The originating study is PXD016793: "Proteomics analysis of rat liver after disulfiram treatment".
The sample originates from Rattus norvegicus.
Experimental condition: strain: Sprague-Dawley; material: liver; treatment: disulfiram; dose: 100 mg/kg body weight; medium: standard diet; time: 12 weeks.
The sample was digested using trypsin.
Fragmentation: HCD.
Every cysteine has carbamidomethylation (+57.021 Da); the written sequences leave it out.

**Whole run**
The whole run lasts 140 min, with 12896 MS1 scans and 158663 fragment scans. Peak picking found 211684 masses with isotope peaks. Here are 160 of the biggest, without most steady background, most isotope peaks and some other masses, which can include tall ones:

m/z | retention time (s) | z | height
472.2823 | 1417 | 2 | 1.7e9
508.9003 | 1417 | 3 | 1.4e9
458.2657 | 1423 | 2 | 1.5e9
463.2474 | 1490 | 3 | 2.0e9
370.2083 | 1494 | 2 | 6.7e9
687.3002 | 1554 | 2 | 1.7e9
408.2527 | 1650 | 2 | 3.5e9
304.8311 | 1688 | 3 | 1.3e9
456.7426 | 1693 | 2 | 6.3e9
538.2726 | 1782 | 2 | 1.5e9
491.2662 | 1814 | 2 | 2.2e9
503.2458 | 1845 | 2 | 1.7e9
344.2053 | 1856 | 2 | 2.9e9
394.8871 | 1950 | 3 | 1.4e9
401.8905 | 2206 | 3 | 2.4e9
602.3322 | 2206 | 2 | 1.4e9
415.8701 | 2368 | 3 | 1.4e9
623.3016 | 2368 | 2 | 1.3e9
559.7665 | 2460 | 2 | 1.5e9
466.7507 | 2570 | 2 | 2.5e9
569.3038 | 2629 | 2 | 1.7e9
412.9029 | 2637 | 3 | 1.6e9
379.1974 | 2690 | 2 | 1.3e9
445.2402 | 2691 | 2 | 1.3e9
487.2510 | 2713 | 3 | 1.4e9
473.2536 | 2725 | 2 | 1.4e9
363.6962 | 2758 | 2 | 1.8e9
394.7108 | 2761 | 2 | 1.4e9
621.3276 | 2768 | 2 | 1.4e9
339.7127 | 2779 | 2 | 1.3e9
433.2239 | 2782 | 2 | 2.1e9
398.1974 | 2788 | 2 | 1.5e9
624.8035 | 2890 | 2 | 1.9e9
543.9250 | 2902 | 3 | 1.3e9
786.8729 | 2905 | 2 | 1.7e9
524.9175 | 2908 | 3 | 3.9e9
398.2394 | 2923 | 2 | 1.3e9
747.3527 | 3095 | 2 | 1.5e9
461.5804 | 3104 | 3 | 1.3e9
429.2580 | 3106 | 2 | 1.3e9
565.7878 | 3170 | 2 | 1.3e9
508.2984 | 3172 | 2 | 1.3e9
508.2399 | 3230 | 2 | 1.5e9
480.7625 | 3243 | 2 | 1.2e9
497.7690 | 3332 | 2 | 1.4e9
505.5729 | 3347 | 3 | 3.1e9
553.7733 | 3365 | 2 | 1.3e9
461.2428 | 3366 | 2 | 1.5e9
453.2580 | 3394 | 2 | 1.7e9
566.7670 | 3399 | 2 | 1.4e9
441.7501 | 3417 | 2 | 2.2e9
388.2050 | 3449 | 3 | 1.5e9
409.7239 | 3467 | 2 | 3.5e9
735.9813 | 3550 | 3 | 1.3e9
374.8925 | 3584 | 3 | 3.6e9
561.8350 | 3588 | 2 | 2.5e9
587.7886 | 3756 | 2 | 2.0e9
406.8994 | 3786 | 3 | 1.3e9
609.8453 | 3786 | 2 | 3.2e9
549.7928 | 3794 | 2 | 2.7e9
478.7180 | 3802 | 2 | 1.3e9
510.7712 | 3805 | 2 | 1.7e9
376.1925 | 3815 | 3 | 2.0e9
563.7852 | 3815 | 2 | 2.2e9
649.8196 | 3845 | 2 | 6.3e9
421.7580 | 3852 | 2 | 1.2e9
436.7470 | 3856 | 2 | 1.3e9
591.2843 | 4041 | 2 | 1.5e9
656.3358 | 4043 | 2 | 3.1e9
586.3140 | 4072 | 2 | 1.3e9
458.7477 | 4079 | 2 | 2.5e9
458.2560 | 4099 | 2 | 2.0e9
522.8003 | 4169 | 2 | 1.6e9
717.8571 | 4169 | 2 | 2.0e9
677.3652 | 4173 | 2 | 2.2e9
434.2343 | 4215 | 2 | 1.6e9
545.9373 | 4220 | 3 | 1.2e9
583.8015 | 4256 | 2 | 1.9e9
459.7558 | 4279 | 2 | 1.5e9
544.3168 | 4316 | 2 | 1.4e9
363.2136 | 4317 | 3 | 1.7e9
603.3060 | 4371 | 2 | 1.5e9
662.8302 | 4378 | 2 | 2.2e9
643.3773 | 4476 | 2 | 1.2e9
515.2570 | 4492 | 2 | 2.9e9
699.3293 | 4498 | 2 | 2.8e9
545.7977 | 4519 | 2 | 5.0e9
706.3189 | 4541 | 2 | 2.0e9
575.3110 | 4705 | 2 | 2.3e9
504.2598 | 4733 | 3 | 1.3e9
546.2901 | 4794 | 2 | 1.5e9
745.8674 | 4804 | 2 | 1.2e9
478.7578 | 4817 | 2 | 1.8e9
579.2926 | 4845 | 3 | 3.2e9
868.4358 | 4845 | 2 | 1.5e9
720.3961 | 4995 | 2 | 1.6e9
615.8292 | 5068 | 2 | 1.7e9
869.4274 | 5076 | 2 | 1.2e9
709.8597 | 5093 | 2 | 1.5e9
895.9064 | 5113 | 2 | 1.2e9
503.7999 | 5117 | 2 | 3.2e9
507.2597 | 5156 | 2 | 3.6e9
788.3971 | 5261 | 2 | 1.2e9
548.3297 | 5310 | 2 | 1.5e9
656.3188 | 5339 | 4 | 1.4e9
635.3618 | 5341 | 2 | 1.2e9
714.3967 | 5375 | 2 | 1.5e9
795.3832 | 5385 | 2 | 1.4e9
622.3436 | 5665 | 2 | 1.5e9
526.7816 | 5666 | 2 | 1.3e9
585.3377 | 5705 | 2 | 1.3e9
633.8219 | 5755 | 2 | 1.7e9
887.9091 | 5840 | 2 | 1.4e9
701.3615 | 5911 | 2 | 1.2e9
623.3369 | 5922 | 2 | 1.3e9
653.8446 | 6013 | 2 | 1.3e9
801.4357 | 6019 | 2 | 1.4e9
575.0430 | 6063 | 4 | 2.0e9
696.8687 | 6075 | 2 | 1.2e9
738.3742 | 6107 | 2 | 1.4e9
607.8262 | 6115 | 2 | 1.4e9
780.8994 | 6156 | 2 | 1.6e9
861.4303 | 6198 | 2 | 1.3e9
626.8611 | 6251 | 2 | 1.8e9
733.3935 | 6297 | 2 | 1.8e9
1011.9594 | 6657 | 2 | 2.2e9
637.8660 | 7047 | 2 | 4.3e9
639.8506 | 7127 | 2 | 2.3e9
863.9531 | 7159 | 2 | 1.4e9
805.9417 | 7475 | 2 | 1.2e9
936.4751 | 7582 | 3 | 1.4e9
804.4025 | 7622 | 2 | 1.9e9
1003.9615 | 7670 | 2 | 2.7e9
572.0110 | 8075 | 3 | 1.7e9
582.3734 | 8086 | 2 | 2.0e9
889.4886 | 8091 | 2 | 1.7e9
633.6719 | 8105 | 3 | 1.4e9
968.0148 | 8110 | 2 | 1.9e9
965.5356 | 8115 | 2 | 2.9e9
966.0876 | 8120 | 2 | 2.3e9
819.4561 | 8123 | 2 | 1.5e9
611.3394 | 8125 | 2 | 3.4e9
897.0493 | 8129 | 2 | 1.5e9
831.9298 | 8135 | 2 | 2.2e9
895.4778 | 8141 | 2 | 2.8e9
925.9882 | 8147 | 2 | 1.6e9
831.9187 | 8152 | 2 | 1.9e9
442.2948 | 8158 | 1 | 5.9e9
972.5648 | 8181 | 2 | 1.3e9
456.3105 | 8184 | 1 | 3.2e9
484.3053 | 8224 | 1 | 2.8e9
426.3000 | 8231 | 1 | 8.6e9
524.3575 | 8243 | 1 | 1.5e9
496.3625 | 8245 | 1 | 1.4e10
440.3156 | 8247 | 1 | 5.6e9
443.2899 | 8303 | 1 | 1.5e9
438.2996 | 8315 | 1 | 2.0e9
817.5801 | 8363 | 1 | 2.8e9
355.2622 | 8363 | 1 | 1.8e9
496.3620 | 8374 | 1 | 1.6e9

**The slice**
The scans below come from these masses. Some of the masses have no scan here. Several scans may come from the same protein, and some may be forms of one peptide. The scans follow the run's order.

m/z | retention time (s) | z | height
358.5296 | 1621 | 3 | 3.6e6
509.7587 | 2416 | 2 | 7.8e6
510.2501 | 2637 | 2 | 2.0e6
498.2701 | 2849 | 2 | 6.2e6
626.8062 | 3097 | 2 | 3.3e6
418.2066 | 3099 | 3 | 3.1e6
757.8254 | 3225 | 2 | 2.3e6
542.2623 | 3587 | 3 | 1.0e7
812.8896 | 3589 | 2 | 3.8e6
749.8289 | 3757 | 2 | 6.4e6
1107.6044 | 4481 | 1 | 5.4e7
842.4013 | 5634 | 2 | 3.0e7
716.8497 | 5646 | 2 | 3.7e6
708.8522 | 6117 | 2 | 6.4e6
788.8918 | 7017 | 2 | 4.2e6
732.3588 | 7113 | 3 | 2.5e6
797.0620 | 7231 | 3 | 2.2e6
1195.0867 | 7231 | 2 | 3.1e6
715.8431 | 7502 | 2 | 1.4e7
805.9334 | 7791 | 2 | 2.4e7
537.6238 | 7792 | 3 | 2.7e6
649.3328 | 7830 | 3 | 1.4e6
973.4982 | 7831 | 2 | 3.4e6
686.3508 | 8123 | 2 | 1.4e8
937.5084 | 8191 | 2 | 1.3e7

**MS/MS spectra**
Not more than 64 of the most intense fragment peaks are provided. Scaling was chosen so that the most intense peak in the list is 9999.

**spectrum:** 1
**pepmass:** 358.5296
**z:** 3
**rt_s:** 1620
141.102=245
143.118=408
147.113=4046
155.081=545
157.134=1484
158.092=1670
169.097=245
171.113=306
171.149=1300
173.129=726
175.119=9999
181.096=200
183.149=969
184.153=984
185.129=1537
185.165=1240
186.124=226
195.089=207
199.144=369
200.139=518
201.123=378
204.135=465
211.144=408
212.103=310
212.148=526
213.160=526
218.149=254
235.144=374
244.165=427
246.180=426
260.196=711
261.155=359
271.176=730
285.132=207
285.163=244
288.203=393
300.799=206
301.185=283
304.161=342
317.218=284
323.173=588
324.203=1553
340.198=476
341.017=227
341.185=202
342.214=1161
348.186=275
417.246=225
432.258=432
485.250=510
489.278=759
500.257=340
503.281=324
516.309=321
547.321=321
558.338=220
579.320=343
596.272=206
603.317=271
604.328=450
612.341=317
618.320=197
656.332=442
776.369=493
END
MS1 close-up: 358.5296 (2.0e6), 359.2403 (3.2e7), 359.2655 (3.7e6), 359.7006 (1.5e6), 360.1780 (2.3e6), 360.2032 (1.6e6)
Potential peptides: {"VVVYQHGSGK": "high"}
From: Small ribosomal subunit protein uS9m (Mrps9, A6INQ7)
Matched peaks:
y1+	147.113
y2+	204.135
y4+	348.186
y5+	485.250
y7+	776.369
b2+	199.144
y2-H2O+	186.124
y6-NH3+	596.272
a2+	171.149

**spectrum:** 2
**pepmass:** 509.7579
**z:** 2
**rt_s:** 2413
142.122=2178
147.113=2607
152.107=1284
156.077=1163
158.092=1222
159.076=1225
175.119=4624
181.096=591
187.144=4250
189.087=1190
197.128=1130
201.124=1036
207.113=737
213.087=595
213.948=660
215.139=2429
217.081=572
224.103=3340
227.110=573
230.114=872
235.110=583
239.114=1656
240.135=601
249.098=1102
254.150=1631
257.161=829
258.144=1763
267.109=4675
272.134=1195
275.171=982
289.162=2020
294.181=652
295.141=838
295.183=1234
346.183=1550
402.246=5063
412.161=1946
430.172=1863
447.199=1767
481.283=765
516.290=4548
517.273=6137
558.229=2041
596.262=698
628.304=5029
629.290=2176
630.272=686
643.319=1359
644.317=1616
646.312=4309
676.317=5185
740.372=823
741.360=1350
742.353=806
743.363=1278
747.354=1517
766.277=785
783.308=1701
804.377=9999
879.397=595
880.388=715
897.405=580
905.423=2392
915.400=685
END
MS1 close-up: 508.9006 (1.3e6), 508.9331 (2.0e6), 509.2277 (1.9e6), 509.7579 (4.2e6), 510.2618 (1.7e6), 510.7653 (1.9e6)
Potential peptides: {"LTGACGLNGR": "high"}
From: Defensin alpha 4 (Np4, Q62714)
Matched peaks:
y1+	175.119
y3+	346.183
y5+	516.290
y6+	676.317
y7+	747.354
y8+	804.377
y9+	905.423
b2+	215.139
y1-NH3+	158.092
b2-H2O+	197.128
b3-H2O+	254.150
a2+	187.144
int(TGA)	230.114

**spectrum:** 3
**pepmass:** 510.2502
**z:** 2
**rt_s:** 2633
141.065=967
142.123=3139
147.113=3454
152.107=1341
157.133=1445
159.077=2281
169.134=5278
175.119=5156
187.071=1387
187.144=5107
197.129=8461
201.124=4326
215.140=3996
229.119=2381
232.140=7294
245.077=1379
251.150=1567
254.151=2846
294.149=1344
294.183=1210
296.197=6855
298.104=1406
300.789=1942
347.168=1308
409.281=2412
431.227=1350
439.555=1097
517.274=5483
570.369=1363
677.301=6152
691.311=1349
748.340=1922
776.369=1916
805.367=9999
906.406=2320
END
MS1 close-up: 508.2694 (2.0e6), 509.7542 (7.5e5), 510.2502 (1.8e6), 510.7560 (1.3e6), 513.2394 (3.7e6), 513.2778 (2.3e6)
Compared with scan 2, the neutral mass is about 0.98 Da heavier. Recurring here: that scan's b2+ and y1+. Moved by the same mass: that scan's y3+ to 347.168, y5+ to 517.274, y6+ to 677.301, y7+ to 748.340, y8+ to 805.367.
Potential peptides: {"LTGACGLN[+0.9840]GR": "high"}
From: Defensin alpha 4 (Np4, Q62714)
Matched peaks:
y1+	175.119
y2+	232.140
y3+	347.168
y5+	517.274
y6+	677.301
y7+	748.340
y8+	805.367
y9+	906.406
b2+	215.140
b2-H2O+	197.129
b3-H2O+	254.151
a2+	187.144
int(TG-H2O)	141.065
int(TG)	159.077
int(LN[+0.9840]-CO)	201.124
int(LN[+0.9840])	229.119

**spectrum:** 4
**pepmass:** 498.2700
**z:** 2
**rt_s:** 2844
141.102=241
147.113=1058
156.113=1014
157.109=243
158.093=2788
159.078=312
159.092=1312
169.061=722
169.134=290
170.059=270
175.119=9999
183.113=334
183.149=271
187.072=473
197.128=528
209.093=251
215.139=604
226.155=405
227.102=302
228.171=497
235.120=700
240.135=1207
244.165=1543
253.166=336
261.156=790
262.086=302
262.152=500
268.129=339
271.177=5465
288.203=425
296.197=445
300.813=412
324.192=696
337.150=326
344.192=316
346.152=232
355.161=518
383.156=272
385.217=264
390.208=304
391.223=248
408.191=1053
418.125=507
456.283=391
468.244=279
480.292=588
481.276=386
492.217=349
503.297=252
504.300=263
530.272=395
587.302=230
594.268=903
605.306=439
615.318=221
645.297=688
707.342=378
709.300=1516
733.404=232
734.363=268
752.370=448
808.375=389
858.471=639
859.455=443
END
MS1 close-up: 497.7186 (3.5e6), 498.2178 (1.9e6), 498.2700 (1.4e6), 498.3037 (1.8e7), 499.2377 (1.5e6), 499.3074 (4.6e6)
Potential peptides: {"HPEQIFPK": "fairly high"}
From: Small ribosomal subunit protein uS9m (Mrps9, A6INQ7)
Matched peaks:
y1+	147.113
y2+	244.165
y7+	858.471
b2+	235.120
b4+	492.217
b5+	605.306
b6+	752.370
y2-H2O+	226.155
b3-H2O+	346.152
b5-H2O+	587.302
b6-H2O+	734.363

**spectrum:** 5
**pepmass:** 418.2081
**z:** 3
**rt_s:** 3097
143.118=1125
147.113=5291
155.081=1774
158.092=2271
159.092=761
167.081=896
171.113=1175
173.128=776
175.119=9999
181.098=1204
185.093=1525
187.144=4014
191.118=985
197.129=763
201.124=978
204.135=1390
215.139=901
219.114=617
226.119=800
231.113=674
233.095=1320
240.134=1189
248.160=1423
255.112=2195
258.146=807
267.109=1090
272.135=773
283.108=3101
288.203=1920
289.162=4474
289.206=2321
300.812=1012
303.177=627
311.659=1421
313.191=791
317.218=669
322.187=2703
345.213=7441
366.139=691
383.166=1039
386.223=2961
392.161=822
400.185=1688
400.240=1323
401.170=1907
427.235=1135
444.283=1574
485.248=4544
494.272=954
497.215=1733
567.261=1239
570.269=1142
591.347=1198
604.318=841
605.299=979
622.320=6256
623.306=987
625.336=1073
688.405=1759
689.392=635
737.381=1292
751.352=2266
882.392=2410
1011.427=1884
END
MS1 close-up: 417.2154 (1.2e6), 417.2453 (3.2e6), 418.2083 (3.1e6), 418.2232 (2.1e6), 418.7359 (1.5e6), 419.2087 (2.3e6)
Potential peptides: {"LKEMEHYFR": "high"}
From: Phosphoacetylglucosamine mutase (Pgm3, A6I1U8)
Matched peaks:
y1+	175.119
y2+	322.187
y3+	485.248
y4++	311.659
y5+	751.352
y6+	882.392
y7+	1011.427
y8++	570.269
y1-NH3+	158.092
y7-H2O++	497.215
Likely co-fragmented peptide: M[+15.9949]PFVPTK, charge 2, m/z 418.22; its peaks: y1+ 147.113, y2+ 248.160, y3+ 345.213, b3+ 392.161, y4+ 444.283, y5+ 591.347, y6+ 688.405

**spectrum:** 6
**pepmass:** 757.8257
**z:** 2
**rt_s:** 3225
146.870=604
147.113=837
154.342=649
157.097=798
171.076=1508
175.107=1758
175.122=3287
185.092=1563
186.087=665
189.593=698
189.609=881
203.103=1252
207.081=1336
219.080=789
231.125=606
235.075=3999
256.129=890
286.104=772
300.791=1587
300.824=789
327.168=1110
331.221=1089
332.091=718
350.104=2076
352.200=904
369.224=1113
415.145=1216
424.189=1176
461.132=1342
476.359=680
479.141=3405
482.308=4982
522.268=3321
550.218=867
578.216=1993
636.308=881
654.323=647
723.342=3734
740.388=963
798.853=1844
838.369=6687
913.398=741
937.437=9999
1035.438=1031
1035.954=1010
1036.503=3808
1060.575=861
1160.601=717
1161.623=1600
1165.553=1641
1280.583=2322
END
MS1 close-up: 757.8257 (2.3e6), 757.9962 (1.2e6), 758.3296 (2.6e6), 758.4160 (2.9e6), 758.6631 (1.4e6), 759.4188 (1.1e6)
Potential peptides: {"M[+15.9949]SDEVVDSNPYSR": "high"}
From: Ubiquitin-like modifier-activating enzyme 5 (Uba5, Q5M7A4)
Matched peaks:
y1+	175.122
y4+	522.268
y5+	636.308
y6+	723.342
y7+	838.369
y8+	937.437
y9+	1036.503
y10+	1165.553
y11+	1280.583
b2+	235.075
b3+	350.104
b4+	479.141
b5+	578.216
b2-CH4SO+	171.076
b3-CH4SO+	286.104
b3-H2O+	332.091
b4-CH4SO+	415.145
b4-H2O+	461.132
a2+	207.081
a5+	550.218

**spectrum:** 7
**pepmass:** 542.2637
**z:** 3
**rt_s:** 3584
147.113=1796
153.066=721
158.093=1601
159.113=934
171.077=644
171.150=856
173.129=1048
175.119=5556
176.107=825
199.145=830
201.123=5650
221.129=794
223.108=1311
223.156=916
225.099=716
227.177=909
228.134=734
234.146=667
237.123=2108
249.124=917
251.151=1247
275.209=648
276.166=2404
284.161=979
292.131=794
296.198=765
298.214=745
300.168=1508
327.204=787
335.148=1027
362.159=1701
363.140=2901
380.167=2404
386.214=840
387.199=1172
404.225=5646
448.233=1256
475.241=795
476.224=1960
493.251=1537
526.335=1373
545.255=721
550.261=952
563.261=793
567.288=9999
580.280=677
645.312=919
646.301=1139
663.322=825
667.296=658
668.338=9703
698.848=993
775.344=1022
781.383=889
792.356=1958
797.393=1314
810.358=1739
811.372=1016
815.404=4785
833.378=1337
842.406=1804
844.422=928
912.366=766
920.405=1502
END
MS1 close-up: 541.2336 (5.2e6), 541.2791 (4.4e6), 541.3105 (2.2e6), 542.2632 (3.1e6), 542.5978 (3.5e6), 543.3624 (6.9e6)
Potential peptides: {"QNHISTEFTYQTR": "high"}
From: Ribokinase (Rbks, A6HA35)
Matched peaks:
y1+	175.119
y2+	276.166
y3+	404.225
y4+	567.288
y5+	668.338
y6+	815.404
b3+	380.167
b4+	493.251
b5+	580.280
y1-NH3+	158.093
y3-H2O+	386.214
y3-NH3+	387.199
y4-NH3+	550.261
y6-H2O+	797.393
b2-H2O+	225.099
b3-H2O+	362.159
b3-NH3+	363.140
b4-H2O+	475.241
b4-NH3+	476.224
b5-NH3+	563.261
b6-H2O+	663.322
b7-H2O+	792.356
int(IS-CO)	173.129
int(IS)	201.123
int(FT-CO)	221.129
int(HI-CO)	223.156
int(FT)	249.124
int(HI)	251.151
int(YQ)	292.131

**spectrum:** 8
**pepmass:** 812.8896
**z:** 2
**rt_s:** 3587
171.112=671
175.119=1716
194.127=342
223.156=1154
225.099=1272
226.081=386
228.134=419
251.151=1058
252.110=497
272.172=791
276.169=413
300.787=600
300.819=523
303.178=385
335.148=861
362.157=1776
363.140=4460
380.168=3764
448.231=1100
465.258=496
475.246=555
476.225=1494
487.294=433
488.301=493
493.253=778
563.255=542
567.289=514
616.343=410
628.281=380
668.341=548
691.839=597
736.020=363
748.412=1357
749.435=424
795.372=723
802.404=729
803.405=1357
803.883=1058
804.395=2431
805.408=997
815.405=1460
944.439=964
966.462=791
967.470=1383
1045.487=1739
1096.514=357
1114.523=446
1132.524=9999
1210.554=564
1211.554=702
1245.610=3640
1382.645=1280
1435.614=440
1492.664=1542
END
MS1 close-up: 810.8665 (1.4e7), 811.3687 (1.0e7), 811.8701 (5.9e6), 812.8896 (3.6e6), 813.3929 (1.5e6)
The same neutral mass as scan 7, in a different charge state and at about the same time. Shared peaks include scan 7's b3+, b4+, y1+, y2+, y4+, y5+ and y6+.
Potential peptides: {"QNHISTEFTYQTR": "high"}
From: Ribokinase (Rbks, A6HA35)
Matched peaks:
y1+	175.119
y2+	276.169
y4+	567.289
y5+	668.341
y6+	815.405
y7+	944.439
y8+	1045.487
y9+	1132.524
y10+	1245.610
y11++	691.839
b3+	380.168
b4+	493.253
y9-H2O+	1114.523
b2-H2O+	225.099
b2-NH3+	226.081
b3-H2O+	362.157
b3-NH3+	363.140
b4-H2O+	475.246
b4-NH3+	476.225
b5-NH3+	563.255
a4+	465.258
precursor-H2O++	803.883
int(HI-CO)	223.156
int(HI)	251.151
int(NH)	252.110

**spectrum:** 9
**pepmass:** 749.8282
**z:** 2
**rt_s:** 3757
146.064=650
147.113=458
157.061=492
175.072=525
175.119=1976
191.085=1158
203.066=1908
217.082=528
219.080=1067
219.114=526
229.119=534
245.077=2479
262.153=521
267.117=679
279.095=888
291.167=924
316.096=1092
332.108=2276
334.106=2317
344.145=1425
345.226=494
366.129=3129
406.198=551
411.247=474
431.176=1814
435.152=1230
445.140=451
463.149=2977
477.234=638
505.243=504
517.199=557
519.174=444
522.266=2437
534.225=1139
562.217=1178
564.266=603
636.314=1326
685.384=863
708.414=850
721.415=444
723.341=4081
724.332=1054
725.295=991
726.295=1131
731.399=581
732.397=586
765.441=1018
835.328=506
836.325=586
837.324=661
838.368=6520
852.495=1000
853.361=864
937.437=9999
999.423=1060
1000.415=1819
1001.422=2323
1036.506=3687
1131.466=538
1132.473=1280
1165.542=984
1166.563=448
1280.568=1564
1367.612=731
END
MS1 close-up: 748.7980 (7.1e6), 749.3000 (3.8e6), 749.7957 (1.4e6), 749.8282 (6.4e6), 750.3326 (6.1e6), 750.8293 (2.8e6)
Relative to scan 6, the neutral mass is about 15.99 Da lighter. Shared peaks include that scan's y4+, y5+, y6+, y7+, y8+, y9+, y10+ and y11+. Shifted by that mass: scan 6's b2+ to 219.080, b3+ to 334.106, b4+ to 463.149, b5+ to 562.217.
Potential peptides: {"MSDEVVDSNPYSR": "high"}
From: Ubiquitin-like modifier-activating enzyme 5 (Uba5, Q5M7A4)
Matched peaks:
y1+	175.119
y2+	262.153
y4+	522.266
y5+	636.314
y6+	723.341
y7+	838.368
y8+	937.437
y9+	1036.506
y10+	1165.542
y11+	1280.568
y12+	1367.612
b2+	219.080
b3+	334.106
b4+	463.149
b5+	562.217
y4-NH3+	505.243
b3-H2O+	316.096
b4-H2O+	445.140
a2+	191.085
a4+	435.152
a5+	534.225
int(DE-CO)	217.082
int(EV)	229.119
int(DE)	245.077
int(SDE)	332.108
int(DEV)	344.145
int(SDEV)	431.176
Likely co-fragmented peptide: SDYMFQCSADGSK, charge 2, m/z 748.30; its peaks: y1+ 147.113, b2+ 203.066, y3+ 291.167, b3+ 366.129, y5+ 477.234, y6+ 564.266, y9+ 999.423

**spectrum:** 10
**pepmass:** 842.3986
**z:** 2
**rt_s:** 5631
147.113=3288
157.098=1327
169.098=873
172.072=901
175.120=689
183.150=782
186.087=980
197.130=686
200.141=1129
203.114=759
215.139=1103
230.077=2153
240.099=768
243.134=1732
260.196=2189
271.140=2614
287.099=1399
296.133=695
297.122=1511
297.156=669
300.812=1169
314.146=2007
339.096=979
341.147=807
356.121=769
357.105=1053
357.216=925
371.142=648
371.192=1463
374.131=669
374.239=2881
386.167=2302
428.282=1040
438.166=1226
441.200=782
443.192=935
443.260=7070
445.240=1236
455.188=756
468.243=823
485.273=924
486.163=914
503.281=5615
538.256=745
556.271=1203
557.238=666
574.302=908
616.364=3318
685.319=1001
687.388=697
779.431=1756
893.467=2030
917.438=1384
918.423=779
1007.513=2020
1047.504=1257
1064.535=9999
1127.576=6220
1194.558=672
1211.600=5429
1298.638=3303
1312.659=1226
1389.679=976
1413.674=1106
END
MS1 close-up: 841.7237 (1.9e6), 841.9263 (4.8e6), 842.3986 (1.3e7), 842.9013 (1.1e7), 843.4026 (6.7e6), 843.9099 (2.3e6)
Potential peptides: {"VGNDSFGNNYIENLK": "fairly high"}
From: Ribokinase (Rbks, A6HA35)
Matched peaks:
y1+	147.113
y2+	260.196
y3+	374.239
y4+	503.281
y5+	616.364
y6+	779.431
y7+	893.467
y8+	1007.513
y9+	1064.535
y10+	1211.600
y11+	1298.638
y12+	1413.674
b2+	157.098
b3+	271.140
b4+	386.167
y3-NH3+	357.216
y4-H2O+	485.273
y9-NH3+	1047.504
b5-H2O+	455.188
int(GN)	172.072
int(ND)	230.077
int(GND)	287.099
int(GNDS)	374.131
Likely co-fragmented peptide: LEQGQPIDDLMPAQK, charge 2, m/z 841.93; its peaks: b2+ 243.134, b3+ 371.192, y4+ 443.260, b5+ 556.271, y5+ 574.302, y6+ 687.388, y8+ 917.438, y10+ 1127.576, y12+ 1312.659

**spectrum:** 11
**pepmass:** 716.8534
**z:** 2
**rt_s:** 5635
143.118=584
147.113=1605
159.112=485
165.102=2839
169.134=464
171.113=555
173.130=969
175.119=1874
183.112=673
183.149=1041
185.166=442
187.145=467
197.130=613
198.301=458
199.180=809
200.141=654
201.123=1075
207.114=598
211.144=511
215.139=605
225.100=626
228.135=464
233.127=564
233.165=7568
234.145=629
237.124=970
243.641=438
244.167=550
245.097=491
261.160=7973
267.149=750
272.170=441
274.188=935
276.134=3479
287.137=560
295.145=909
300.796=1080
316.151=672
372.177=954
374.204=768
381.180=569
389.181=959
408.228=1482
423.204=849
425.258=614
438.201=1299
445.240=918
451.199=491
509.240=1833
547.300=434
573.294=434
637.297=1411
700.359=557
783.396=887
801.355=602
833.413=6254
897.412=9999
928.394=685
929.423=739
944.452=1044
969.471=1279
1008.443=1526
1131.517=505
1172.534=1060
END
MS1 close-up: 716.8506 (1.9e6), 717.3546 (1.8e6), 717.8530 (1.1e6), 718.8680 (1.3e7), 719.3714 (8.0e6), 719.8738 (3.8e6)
Potential peptides: {"LFFQPYQAGM[+15.9949]SK": "high"}
From: Ubiquitin-like modifier-activating enzyme 5 (Uba5, Q5M7A4)
Matched peaks:
y1+	147.113
y2+	234.145
y3+	381.180
y4+	438.201
y5+	509.240
y6+	637.297
y8+	897.412
y10+	1172.534
b2+	261.160
b3+	408.228
y4-CH4SO+	374.204
y5-CH4SO+	445.240
y8-CH4SO+	833.413
y9-NH3+	1008.443
a2+	233.165
int(FF-CO)	267.149
int(FQ)	276.134
int(FF)	295.145
int(QPY)	389.181
int(FFQ)	423.204

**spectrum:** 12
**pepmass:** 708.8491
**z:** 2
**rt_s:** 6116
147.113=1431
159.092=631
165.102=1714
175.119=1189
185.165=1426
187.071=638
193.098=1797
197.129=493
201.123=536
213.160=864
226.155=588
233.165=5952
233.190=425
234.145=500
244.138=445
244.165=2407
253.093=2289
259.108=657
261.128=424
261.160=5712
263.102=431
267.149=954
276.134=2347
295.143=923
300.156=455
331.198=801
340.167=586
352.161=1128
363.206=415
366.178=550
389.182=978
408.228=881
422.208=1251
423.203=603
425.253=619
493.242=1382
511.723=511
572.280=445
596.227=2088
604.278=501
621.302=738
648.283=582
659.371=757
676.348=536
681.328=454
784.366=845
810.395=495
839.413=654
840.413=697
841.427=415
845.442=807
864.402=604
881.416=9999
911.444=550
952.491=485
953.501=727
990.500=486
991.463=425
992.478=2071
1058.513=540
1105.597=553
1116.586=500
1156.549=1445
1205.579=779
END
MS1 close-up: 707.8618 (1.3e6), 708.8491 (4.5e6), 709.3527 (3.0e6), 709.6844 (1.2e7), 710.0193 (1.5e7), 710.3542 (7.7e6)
Against scan 11, the neutral mass is about 16.01 Da lighter. Recurring here: that scan's b2+, b3+, y1+ and y2+. Moved by the same mass: that scan's y5+ to 493.242, y6+ to 621.302, y8+ to 881.416, y10+ to 1156.549.
Potential peptides: {"LFFQPYQAGMSK": "fairly high"}
From: Ubiquitin-like modifier-activating enzyme 5 (Uba5, Q5M7A4)
Matched peaks:
y1+	147.113
y2+	234.145
y4+	422.208
y5+	493.242
y6+	621.302
y7+	784.366
y8+	881.416
y10+	1156.549
b2+	261.160
b3+	408.228
y6-NH3+	604.278
y9-H2O+	991.463
a2+	233.165
int(FF-CO)	267.149
int(FQ)	276.134
int(FF)	295.143
int(QPY)	389.182
int(FFQ)	423.203
int(PYQAGM)	648.283

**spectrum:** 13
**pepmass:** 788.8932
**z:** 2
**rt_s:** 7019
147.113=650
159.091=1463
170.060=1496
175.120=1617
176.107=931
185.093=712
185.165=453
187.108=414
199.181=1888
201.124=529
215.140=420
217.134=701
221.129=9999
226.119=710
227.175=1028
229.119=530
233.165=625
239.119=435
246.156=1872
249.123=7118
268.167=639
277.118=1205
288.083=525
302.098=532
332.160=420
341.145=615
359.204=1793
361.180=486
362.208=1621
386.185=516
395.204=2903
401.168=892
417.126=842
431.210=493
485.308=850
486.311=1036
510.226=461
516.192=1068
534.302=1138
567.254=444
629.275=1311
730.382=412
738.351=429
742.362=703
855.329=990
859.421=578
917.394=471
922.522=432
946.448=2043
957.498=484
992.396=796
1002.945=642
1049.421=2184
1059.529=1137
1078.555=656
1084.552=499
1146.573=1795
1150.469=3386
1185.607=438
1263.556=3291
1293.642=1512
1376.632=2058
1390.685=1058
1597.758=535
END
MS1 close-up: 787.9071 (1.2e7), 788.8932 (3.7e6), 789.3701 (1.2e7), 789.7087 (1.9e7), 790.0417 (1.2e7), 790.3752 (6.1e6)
Potential peptides: {"WPFSLSEQQLDAR": "high"}
From: Sorting nexin-27 (Snx27, Q8K4V4)
Matched peaks:
y1+	175.120
y2+	246.156
y3+	361.180
y6+	730.382
y7+	859.421
y8+	946.448
y9+	1059.529
y10+	1146.573
y11+	1293.642
y12+	1390.685
b3+	431.210
imm W	159.091

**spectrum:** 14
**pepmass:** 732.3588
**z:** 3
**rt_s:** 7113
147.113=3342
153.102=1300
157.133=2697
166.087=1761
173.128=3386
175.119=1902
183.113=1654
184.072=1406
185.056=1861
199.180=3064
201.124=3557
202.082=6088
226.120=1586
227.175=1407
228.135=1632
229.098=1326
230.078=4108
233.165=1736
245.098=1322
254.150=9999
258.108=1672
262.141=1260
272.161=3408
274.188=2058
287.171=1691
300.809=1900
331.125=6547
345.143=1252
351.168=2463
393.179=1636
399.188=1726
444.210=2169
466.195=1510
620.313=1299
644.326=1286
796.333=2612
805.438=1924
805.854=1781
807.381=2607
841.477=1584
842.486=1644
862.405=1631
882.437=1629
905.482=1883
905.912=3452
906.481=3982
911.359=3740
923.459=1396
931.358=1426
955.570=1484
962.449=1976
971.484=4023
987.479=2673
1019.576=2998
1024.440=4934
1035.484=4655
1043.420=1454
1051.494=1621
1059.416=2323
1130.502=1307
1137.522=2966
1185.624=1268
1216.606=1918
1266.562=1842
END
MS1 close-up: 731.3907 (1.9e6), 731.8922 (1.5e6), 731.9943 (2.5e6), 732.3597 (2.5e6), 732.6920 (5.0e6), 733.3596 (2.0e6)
Potential peptides: {"GTLLSLSEQELLDCDKMDK": "high"}
From: Cathepsin F (Ctsf, Q499S6)
Matched peaks:
y1+	147.113
y2+	262.141
y3+	393.179
y6+	796.333
y7+	911.359
y8+	1024.440
y9+	1137.522
y10+	1266.562
y13++	805.854
y14++	862.405
y15++	905.912
y16++	962.449
b3+	272.161
b3-H2O+	254.150
int(SEQ)	345.143
Likely co-fragmented peptide: SNEILTAIIQGM[+15.9949]R, charge 2, m/z 731.40; its peaks: y1+ 175.119, b2+ 202.082, b3+ 331.125, b4+ 444.210, y5+ 620.313, y8+ 905.482

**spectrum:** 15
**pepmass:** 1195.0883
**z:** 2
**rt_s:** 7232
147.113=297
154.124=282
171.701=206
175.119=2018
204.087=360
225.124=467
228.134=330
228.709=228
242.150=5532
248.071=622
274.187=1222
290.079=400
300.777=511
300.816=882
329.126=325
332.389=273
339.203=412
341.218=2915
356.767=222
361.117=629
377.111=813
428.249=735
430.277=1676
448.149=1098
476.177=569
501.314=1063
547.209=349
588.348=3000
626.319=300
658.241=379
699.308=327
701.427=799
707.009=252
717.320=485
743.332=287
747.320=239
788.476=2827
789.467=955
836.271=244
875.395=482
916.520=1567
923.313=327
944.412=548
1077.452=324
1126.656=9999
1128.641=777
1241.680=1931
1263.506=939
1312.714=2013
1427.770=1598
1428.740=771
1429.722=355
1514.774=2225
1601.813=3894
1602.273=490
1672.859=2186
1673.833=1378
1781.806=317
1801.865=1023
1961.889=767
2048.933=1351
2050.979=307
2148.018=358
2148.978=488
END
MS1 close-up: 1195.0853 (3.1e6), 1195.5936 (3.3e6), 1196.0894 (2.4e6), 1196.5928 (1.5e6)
Potential peptides: {"LQVSCEASSDADPLQSLSAGVVR": "high"}
From: RCG20739, isoform CRA_b (Gon7, A6JEL5)
Matched peaks:
y1+	175.119
y2+	274.187
y4+	430.277
y5+	501.314
y6+	588.348
y7+	701.427
y8+	788.476
y9+	916.520
y11+	1126.656
y12+	1241.680
y13+	1312.714
y14+	1427.770
y15+	1514.774
y16+	1601.813
y17+	1672.859
y18+	1801.865
y19+	1961.889
y20+	2048.933
y21+	2148.018
b2+	242.150
b3+	341.218
b4+	428.249
b6+	717.320
b8+	875.395
b10+	1077.452
b12+	1263.506
b2-NH3+	225.124
b6-H2O+	699.308
b9-H2O+	944.412
int(QV)	228.134
int(SC)	248.071
int(CE)	290.079
int(PLQ)	339.203
int(CEA)	361.117
int(SCE)	377.111
int(SCEA)	448.149
int(VSCE)	476.177

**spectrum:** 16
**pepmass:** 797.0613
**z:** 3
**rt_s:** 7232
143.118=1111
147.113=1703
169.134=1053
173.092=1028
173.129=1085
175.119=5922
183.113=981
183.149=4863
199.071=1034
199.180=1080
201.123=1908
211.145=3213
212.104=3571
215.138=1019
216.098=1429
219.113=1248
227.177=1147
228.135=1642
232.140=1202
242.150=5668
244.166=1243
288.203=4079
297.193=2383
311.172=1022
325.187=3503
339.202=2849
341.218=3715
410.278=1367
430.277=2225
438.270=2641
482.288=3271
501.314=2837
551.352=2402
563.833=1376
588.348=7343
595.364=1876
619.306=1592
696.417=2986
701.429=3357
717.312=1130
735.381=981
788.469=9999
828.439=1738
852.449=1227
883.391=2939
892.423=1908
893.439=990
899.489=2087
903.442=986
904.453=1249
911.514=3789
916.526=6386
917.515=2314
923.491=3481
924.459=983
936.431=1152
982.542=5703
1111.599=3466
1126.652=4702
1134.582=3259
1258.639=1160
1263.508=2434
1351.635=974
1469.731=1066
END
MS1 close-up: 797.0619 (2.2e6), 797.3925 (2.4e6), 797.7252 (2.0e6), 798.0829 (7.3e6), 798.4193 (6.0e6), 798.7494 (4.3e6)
Same neutral mass as scan 15, in a different charge state and at about the same time. Recurring here: scan 15's y1+, y4+, y5+, y6+, y7+, y8+, y9+ and y11+.
Potential peptides: {"LQVSCEASSDADPLQSLSAGVVR": "high"}
From: RCG20739, isoform CRA_b (Gon7, A6JEL5)
Matched peaks:
y1+	175.119
y4+	430.277
y5+	501.314
y6+	588.348
y7+	701.429
y8+	788.469
y9+	916.526
y11+	1126.652
y11++	563.833
b2+	242.150
b3+	341.218
b6+	717.312
b12+	1263.508
y9-NH3+	899.489
int(SAG)	216.098
int(AGV)	228.135
int(PLQ)	339.202

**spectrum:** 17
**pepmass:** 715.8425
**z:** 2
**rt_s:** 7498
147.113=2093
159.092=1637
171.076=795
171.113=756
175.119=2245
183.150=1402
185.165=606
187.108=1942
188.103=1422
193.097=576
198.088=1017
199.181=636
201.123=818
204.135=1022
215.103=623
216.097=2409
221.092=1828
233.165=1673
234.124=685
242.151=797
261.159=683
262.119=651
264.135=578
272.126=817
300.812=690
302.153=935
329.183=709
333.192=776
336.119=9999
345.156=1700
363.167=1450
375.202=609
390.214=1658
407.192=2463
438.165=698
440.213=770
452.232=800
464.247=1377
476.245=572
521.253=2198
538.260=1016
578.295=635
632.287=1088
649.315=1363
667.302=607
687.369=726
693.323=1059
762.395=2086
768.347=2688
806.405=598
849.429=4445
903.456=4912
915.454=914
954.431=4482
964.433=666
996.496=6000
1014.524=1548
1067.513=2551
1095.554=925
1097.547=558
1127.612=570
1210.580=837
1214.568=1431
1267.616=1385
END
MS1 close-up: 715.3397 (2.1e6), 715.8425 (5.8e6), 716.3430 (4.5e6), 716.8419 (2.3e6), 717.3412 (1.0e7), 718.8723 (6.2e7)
Potential peptides: {"YGDVFSLQMGWK": "fairly high"}
Matched peaks:
y1+	147.113
y2+	333.192
y3+	390.214
y4+	521.253
y5+	649.315
y6+	762.395
y7+	849.429
y8+	996.496
y9+	1095.554
y10+	1210.580
y11+	1267.616
b2+	221.092
b3+	336.119
y5-NH3+	632.287
a2+	193.097
int(GDV)	272.126
int(SLQ)	329.183
imm W	159.092
Likely co-fragmented peptide: MGLINKEEVLLPLDNPYGK, charge 3, m/z 715.05; its peaks: y2+ 204.135, b3+ 302.153, y4+ 464.247, y5+ 578.295, y6+ 693.323, y7+ 806.405, y8+ 903.456, b8+ 915.454, b9+ 1014.524, b10+ 1127.612

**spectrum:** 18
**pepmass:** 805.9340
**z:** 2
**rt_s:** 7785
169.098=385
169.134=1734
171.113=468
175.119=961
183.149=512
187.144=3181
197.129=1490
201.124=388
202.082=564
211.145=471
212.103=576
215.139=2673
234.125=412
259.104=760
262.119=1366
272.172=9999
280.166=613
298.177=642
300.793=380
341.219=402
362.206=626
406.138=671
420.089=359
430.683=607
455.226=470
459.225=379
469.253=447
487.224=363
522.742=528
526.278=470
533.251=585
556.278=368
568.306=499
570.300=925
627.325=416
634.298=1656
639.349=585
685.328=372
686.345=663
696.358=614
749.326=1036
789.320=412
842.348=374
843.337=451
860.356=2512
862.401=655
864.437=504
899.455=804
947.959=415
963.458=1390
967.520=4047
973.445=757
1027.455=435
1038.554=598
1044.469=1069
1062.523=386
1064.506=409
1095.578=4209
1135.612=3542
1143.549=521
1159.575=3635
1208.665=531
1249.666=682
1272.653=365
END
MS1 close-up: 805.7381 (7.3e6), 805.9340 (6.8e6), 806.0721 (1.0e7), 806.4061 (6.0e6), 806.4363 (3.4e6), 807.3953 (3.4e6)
Potential peptides: {"TLFNPAPAIADLDPR": "high"}
From: Ribokinase (Rbks, A6HA35)
Matched peaks:
y1+	175.119
y2+	272.172
y6+	686.345
y9+	967.520
y10+	1038.554
y11+	1135.612
y11++	568.306
y12+	1249.666
b2+	215.139
b3+	362.206
b2-H2O+	197.129
b4-NH3+	459.225
b5-NH3+	556.278
a2+	187.144
int(PA)	169.098
int(NP)	212.103
int(FN-CO)	234.125
int(FN)	262.119

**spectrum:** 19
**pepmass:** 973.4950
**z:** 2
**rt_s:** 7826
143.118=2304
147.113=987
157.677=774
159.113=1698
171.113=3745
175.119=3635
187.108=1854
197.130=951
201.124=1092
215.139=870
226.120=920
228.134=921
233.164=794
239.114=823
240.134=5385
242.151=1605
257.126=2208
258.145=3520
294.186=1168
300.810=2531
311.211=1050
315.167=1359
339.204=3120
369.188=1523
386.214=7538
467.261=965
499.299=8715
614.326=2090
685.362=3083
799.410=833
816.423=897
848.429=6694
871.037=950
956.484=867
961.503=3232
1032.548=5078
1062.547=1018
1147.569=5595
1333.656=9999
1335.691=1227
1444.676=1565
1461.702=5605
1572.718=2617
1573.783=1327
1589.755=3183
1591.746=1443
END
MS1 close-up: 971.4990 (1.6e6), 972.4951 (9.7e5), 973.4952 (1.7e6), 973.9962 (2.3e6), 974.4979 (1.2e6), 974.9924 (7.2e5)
Potential peptides: {"GLSVQQWDAIYADLPNR": "high"}
From: Phosphoacetylglucosamine mutase (Pgm3, A6I1U8)
Matched peaks:
y1+	175.119
y3+	386.214
y4+	499.299
y5+	614.326
y6+	685.362
y7+	848.429
y8+	961.503
y9+	1032.548
y10+	1147.569
y11+	1333.656
y12+	1461.702
b2+	171.113
b3+	258.145
b7+	799.410
y3-NH3+	369.188
y12-NH3+	1444.676
b3-H2O+	240.134
b4-H2O+	339.204
b5-H2O+	467.261
a2+	143.118
int(SV-CO)	159.113
int(SV)	187.108
int(LS)	201.124
int(VQ)	228.134
int(QQ)	257.126
int(SVQ)	315.167

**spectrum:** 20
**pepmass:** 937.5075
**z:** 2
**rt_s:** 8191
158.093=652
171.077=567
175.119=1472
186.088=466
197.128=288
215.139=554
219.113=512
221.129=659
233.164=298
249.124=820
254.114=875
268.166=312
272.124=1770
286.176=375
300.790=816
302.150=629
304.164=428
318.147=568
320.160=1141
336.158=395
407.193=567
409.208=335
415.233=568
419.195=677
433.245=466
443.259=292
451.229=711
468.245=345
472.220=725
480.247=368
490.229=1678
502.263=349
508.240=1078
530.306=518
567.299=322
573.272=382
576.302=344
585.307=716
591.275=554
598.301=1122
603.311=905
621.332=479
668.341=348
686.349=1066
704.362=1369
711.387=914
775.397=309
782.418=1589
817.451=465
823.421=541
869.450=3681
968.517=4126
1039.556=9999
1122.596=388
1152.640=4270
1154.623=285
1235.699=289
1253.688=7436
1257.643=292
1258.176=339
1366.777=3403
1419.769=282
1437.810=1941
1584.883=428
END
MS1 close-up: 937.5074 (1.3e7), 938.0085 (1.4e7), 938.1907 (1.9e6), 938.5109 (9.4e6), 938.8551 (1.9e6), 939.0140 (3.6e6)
Potential peptides: {"TSTFALTIAVSALFFER": "high"}
From: Complex III subunit 9 (Uqcr10, A0A9K3Y7E2)
Matched peaks:
y1+	175.119
y2+	304.164
y3+	451.229
y4+	598.301
y5+	711.387
y6+	782.418
y7+	869.450
y8+	968.517
y9+	1039.556
y10+	1152.640
y11+	1253.688
y12+	1366.777
y13+	1437.810
y14+	1584.883
b5+	508.240
b6+	621.332
y1-NH3+	158.093
b2-H2O+	171.077
b3-H2O+	272.124
b4-H2O+	419.195
b5-H2O+	490.229
b6-H2O+	603.311
b7-H2O+	704.362
b8-H2O+	817.451
a5+	480.247
int(LT-H2O)	197.128
int(LT)	215.139
int(FA)	219.113
int(TF-CO)	221.129
int(TF)	249.124
int(ALT-H2O)	268.166
int(ALT)	286.176
int(TFA-H2O)	302.150
int(STF-H2O)	318.147
int(TFA)	320.160
int(STF)	336.158
int(STFA)	407.193
int(TFAL)	433.245

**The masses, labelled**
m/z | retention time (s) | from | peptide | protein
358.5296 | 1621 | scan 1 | VVVYQHGSGK | Mrps9
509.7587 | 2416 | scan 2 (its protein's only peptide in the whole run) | LTGACGLNGR | Np4 (rests on one peptide)
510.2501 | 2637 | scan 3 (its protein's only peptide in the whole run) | LTGACGLN[+0.9840]GR | Np4 (rests on one peptide)
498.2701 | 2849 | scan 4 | HPEQIFPK | Mrps9
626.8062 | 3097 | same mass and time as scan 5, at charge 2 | LKEMEHYFR | Pgm3
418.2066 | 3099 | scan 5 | LKEMEHYFR | Pgm3
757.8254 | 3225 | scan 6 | M[+15.9949]SDEVVDSNPYSR | Uba5
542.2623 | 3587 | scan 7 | QNHISTEFTYQTR | Rbks
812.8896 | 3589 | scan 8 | QNHISTEFTYQTR | Rbks
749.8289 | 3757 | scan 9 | MSDEVVDSNPYSR | Uba5
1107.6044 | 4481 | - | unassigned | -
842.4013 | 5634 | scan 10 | VGNDSFGNNYIENLK | Rbks
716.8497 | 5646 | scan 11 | LFFQPYQAGM[+15.9949]SK | Uba5
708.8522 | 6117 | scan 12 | LFFQPYQAGMSK | Uba5
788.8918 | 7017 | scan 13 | WPFSLSEQQLDAR | Snx27
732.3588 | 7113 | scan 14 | GTLLSLSEQELLDCDKMDK | Ctsf
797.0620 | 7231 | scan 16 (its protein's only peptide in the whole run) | LQVSCEASSDADPLQSLSAGVVR | Gon7 (rests on one peptide)
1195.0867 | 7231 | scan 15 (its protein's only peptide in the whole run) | LQVSCEASSDADPLQSLSAGVVR | Gon7 (rests on one peptide)
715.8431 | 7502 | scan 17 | YGDVFSLQMGWK | -
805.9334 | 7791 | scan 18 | TLFNPAPAIADLDPR | Rbks
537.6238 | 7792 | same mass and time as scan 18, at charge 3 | TLFNPAPAIADLDPR | Rbks
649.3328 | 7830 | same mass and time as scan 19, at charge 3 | GLSVQQWDAIYADLPNR | Pgm3
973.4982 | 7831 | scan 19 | GLSVQQWDAIYADLPNR | Pgm3
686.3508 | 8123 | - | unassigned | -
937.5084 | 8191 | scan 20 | TSTFALTIAVSALFFER | Uqcr10

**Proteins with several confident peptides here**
- Scans 1 and 4: 2 peptides of Small ribosomal subunit protein uS9m (Mrps9, A6INQ7). These scans cover residues 127-134 and 277-286 of its 390 residues.
- Scans 5 and 19: 2 peptides of Phosphoacetylglucosamine mutase (Pgm3, A6I1U8). These scans cover residues 221-229 and 434-450 of its 552 residues.
- Scans 6, 9, 11 and 12: 2 peptides of Ubiquitin-like modifier-activating enzyme 5 (Uba5, Q5M7A4). These scans cover residues 41-53 and 114-125 of its 403 residues.
- Scans 7, 8, 10 and 18: 3 peptides of Ribokinase (Rbks, A6HA35). These scans cover residues 76-103 and 175-189 of its 323 residues.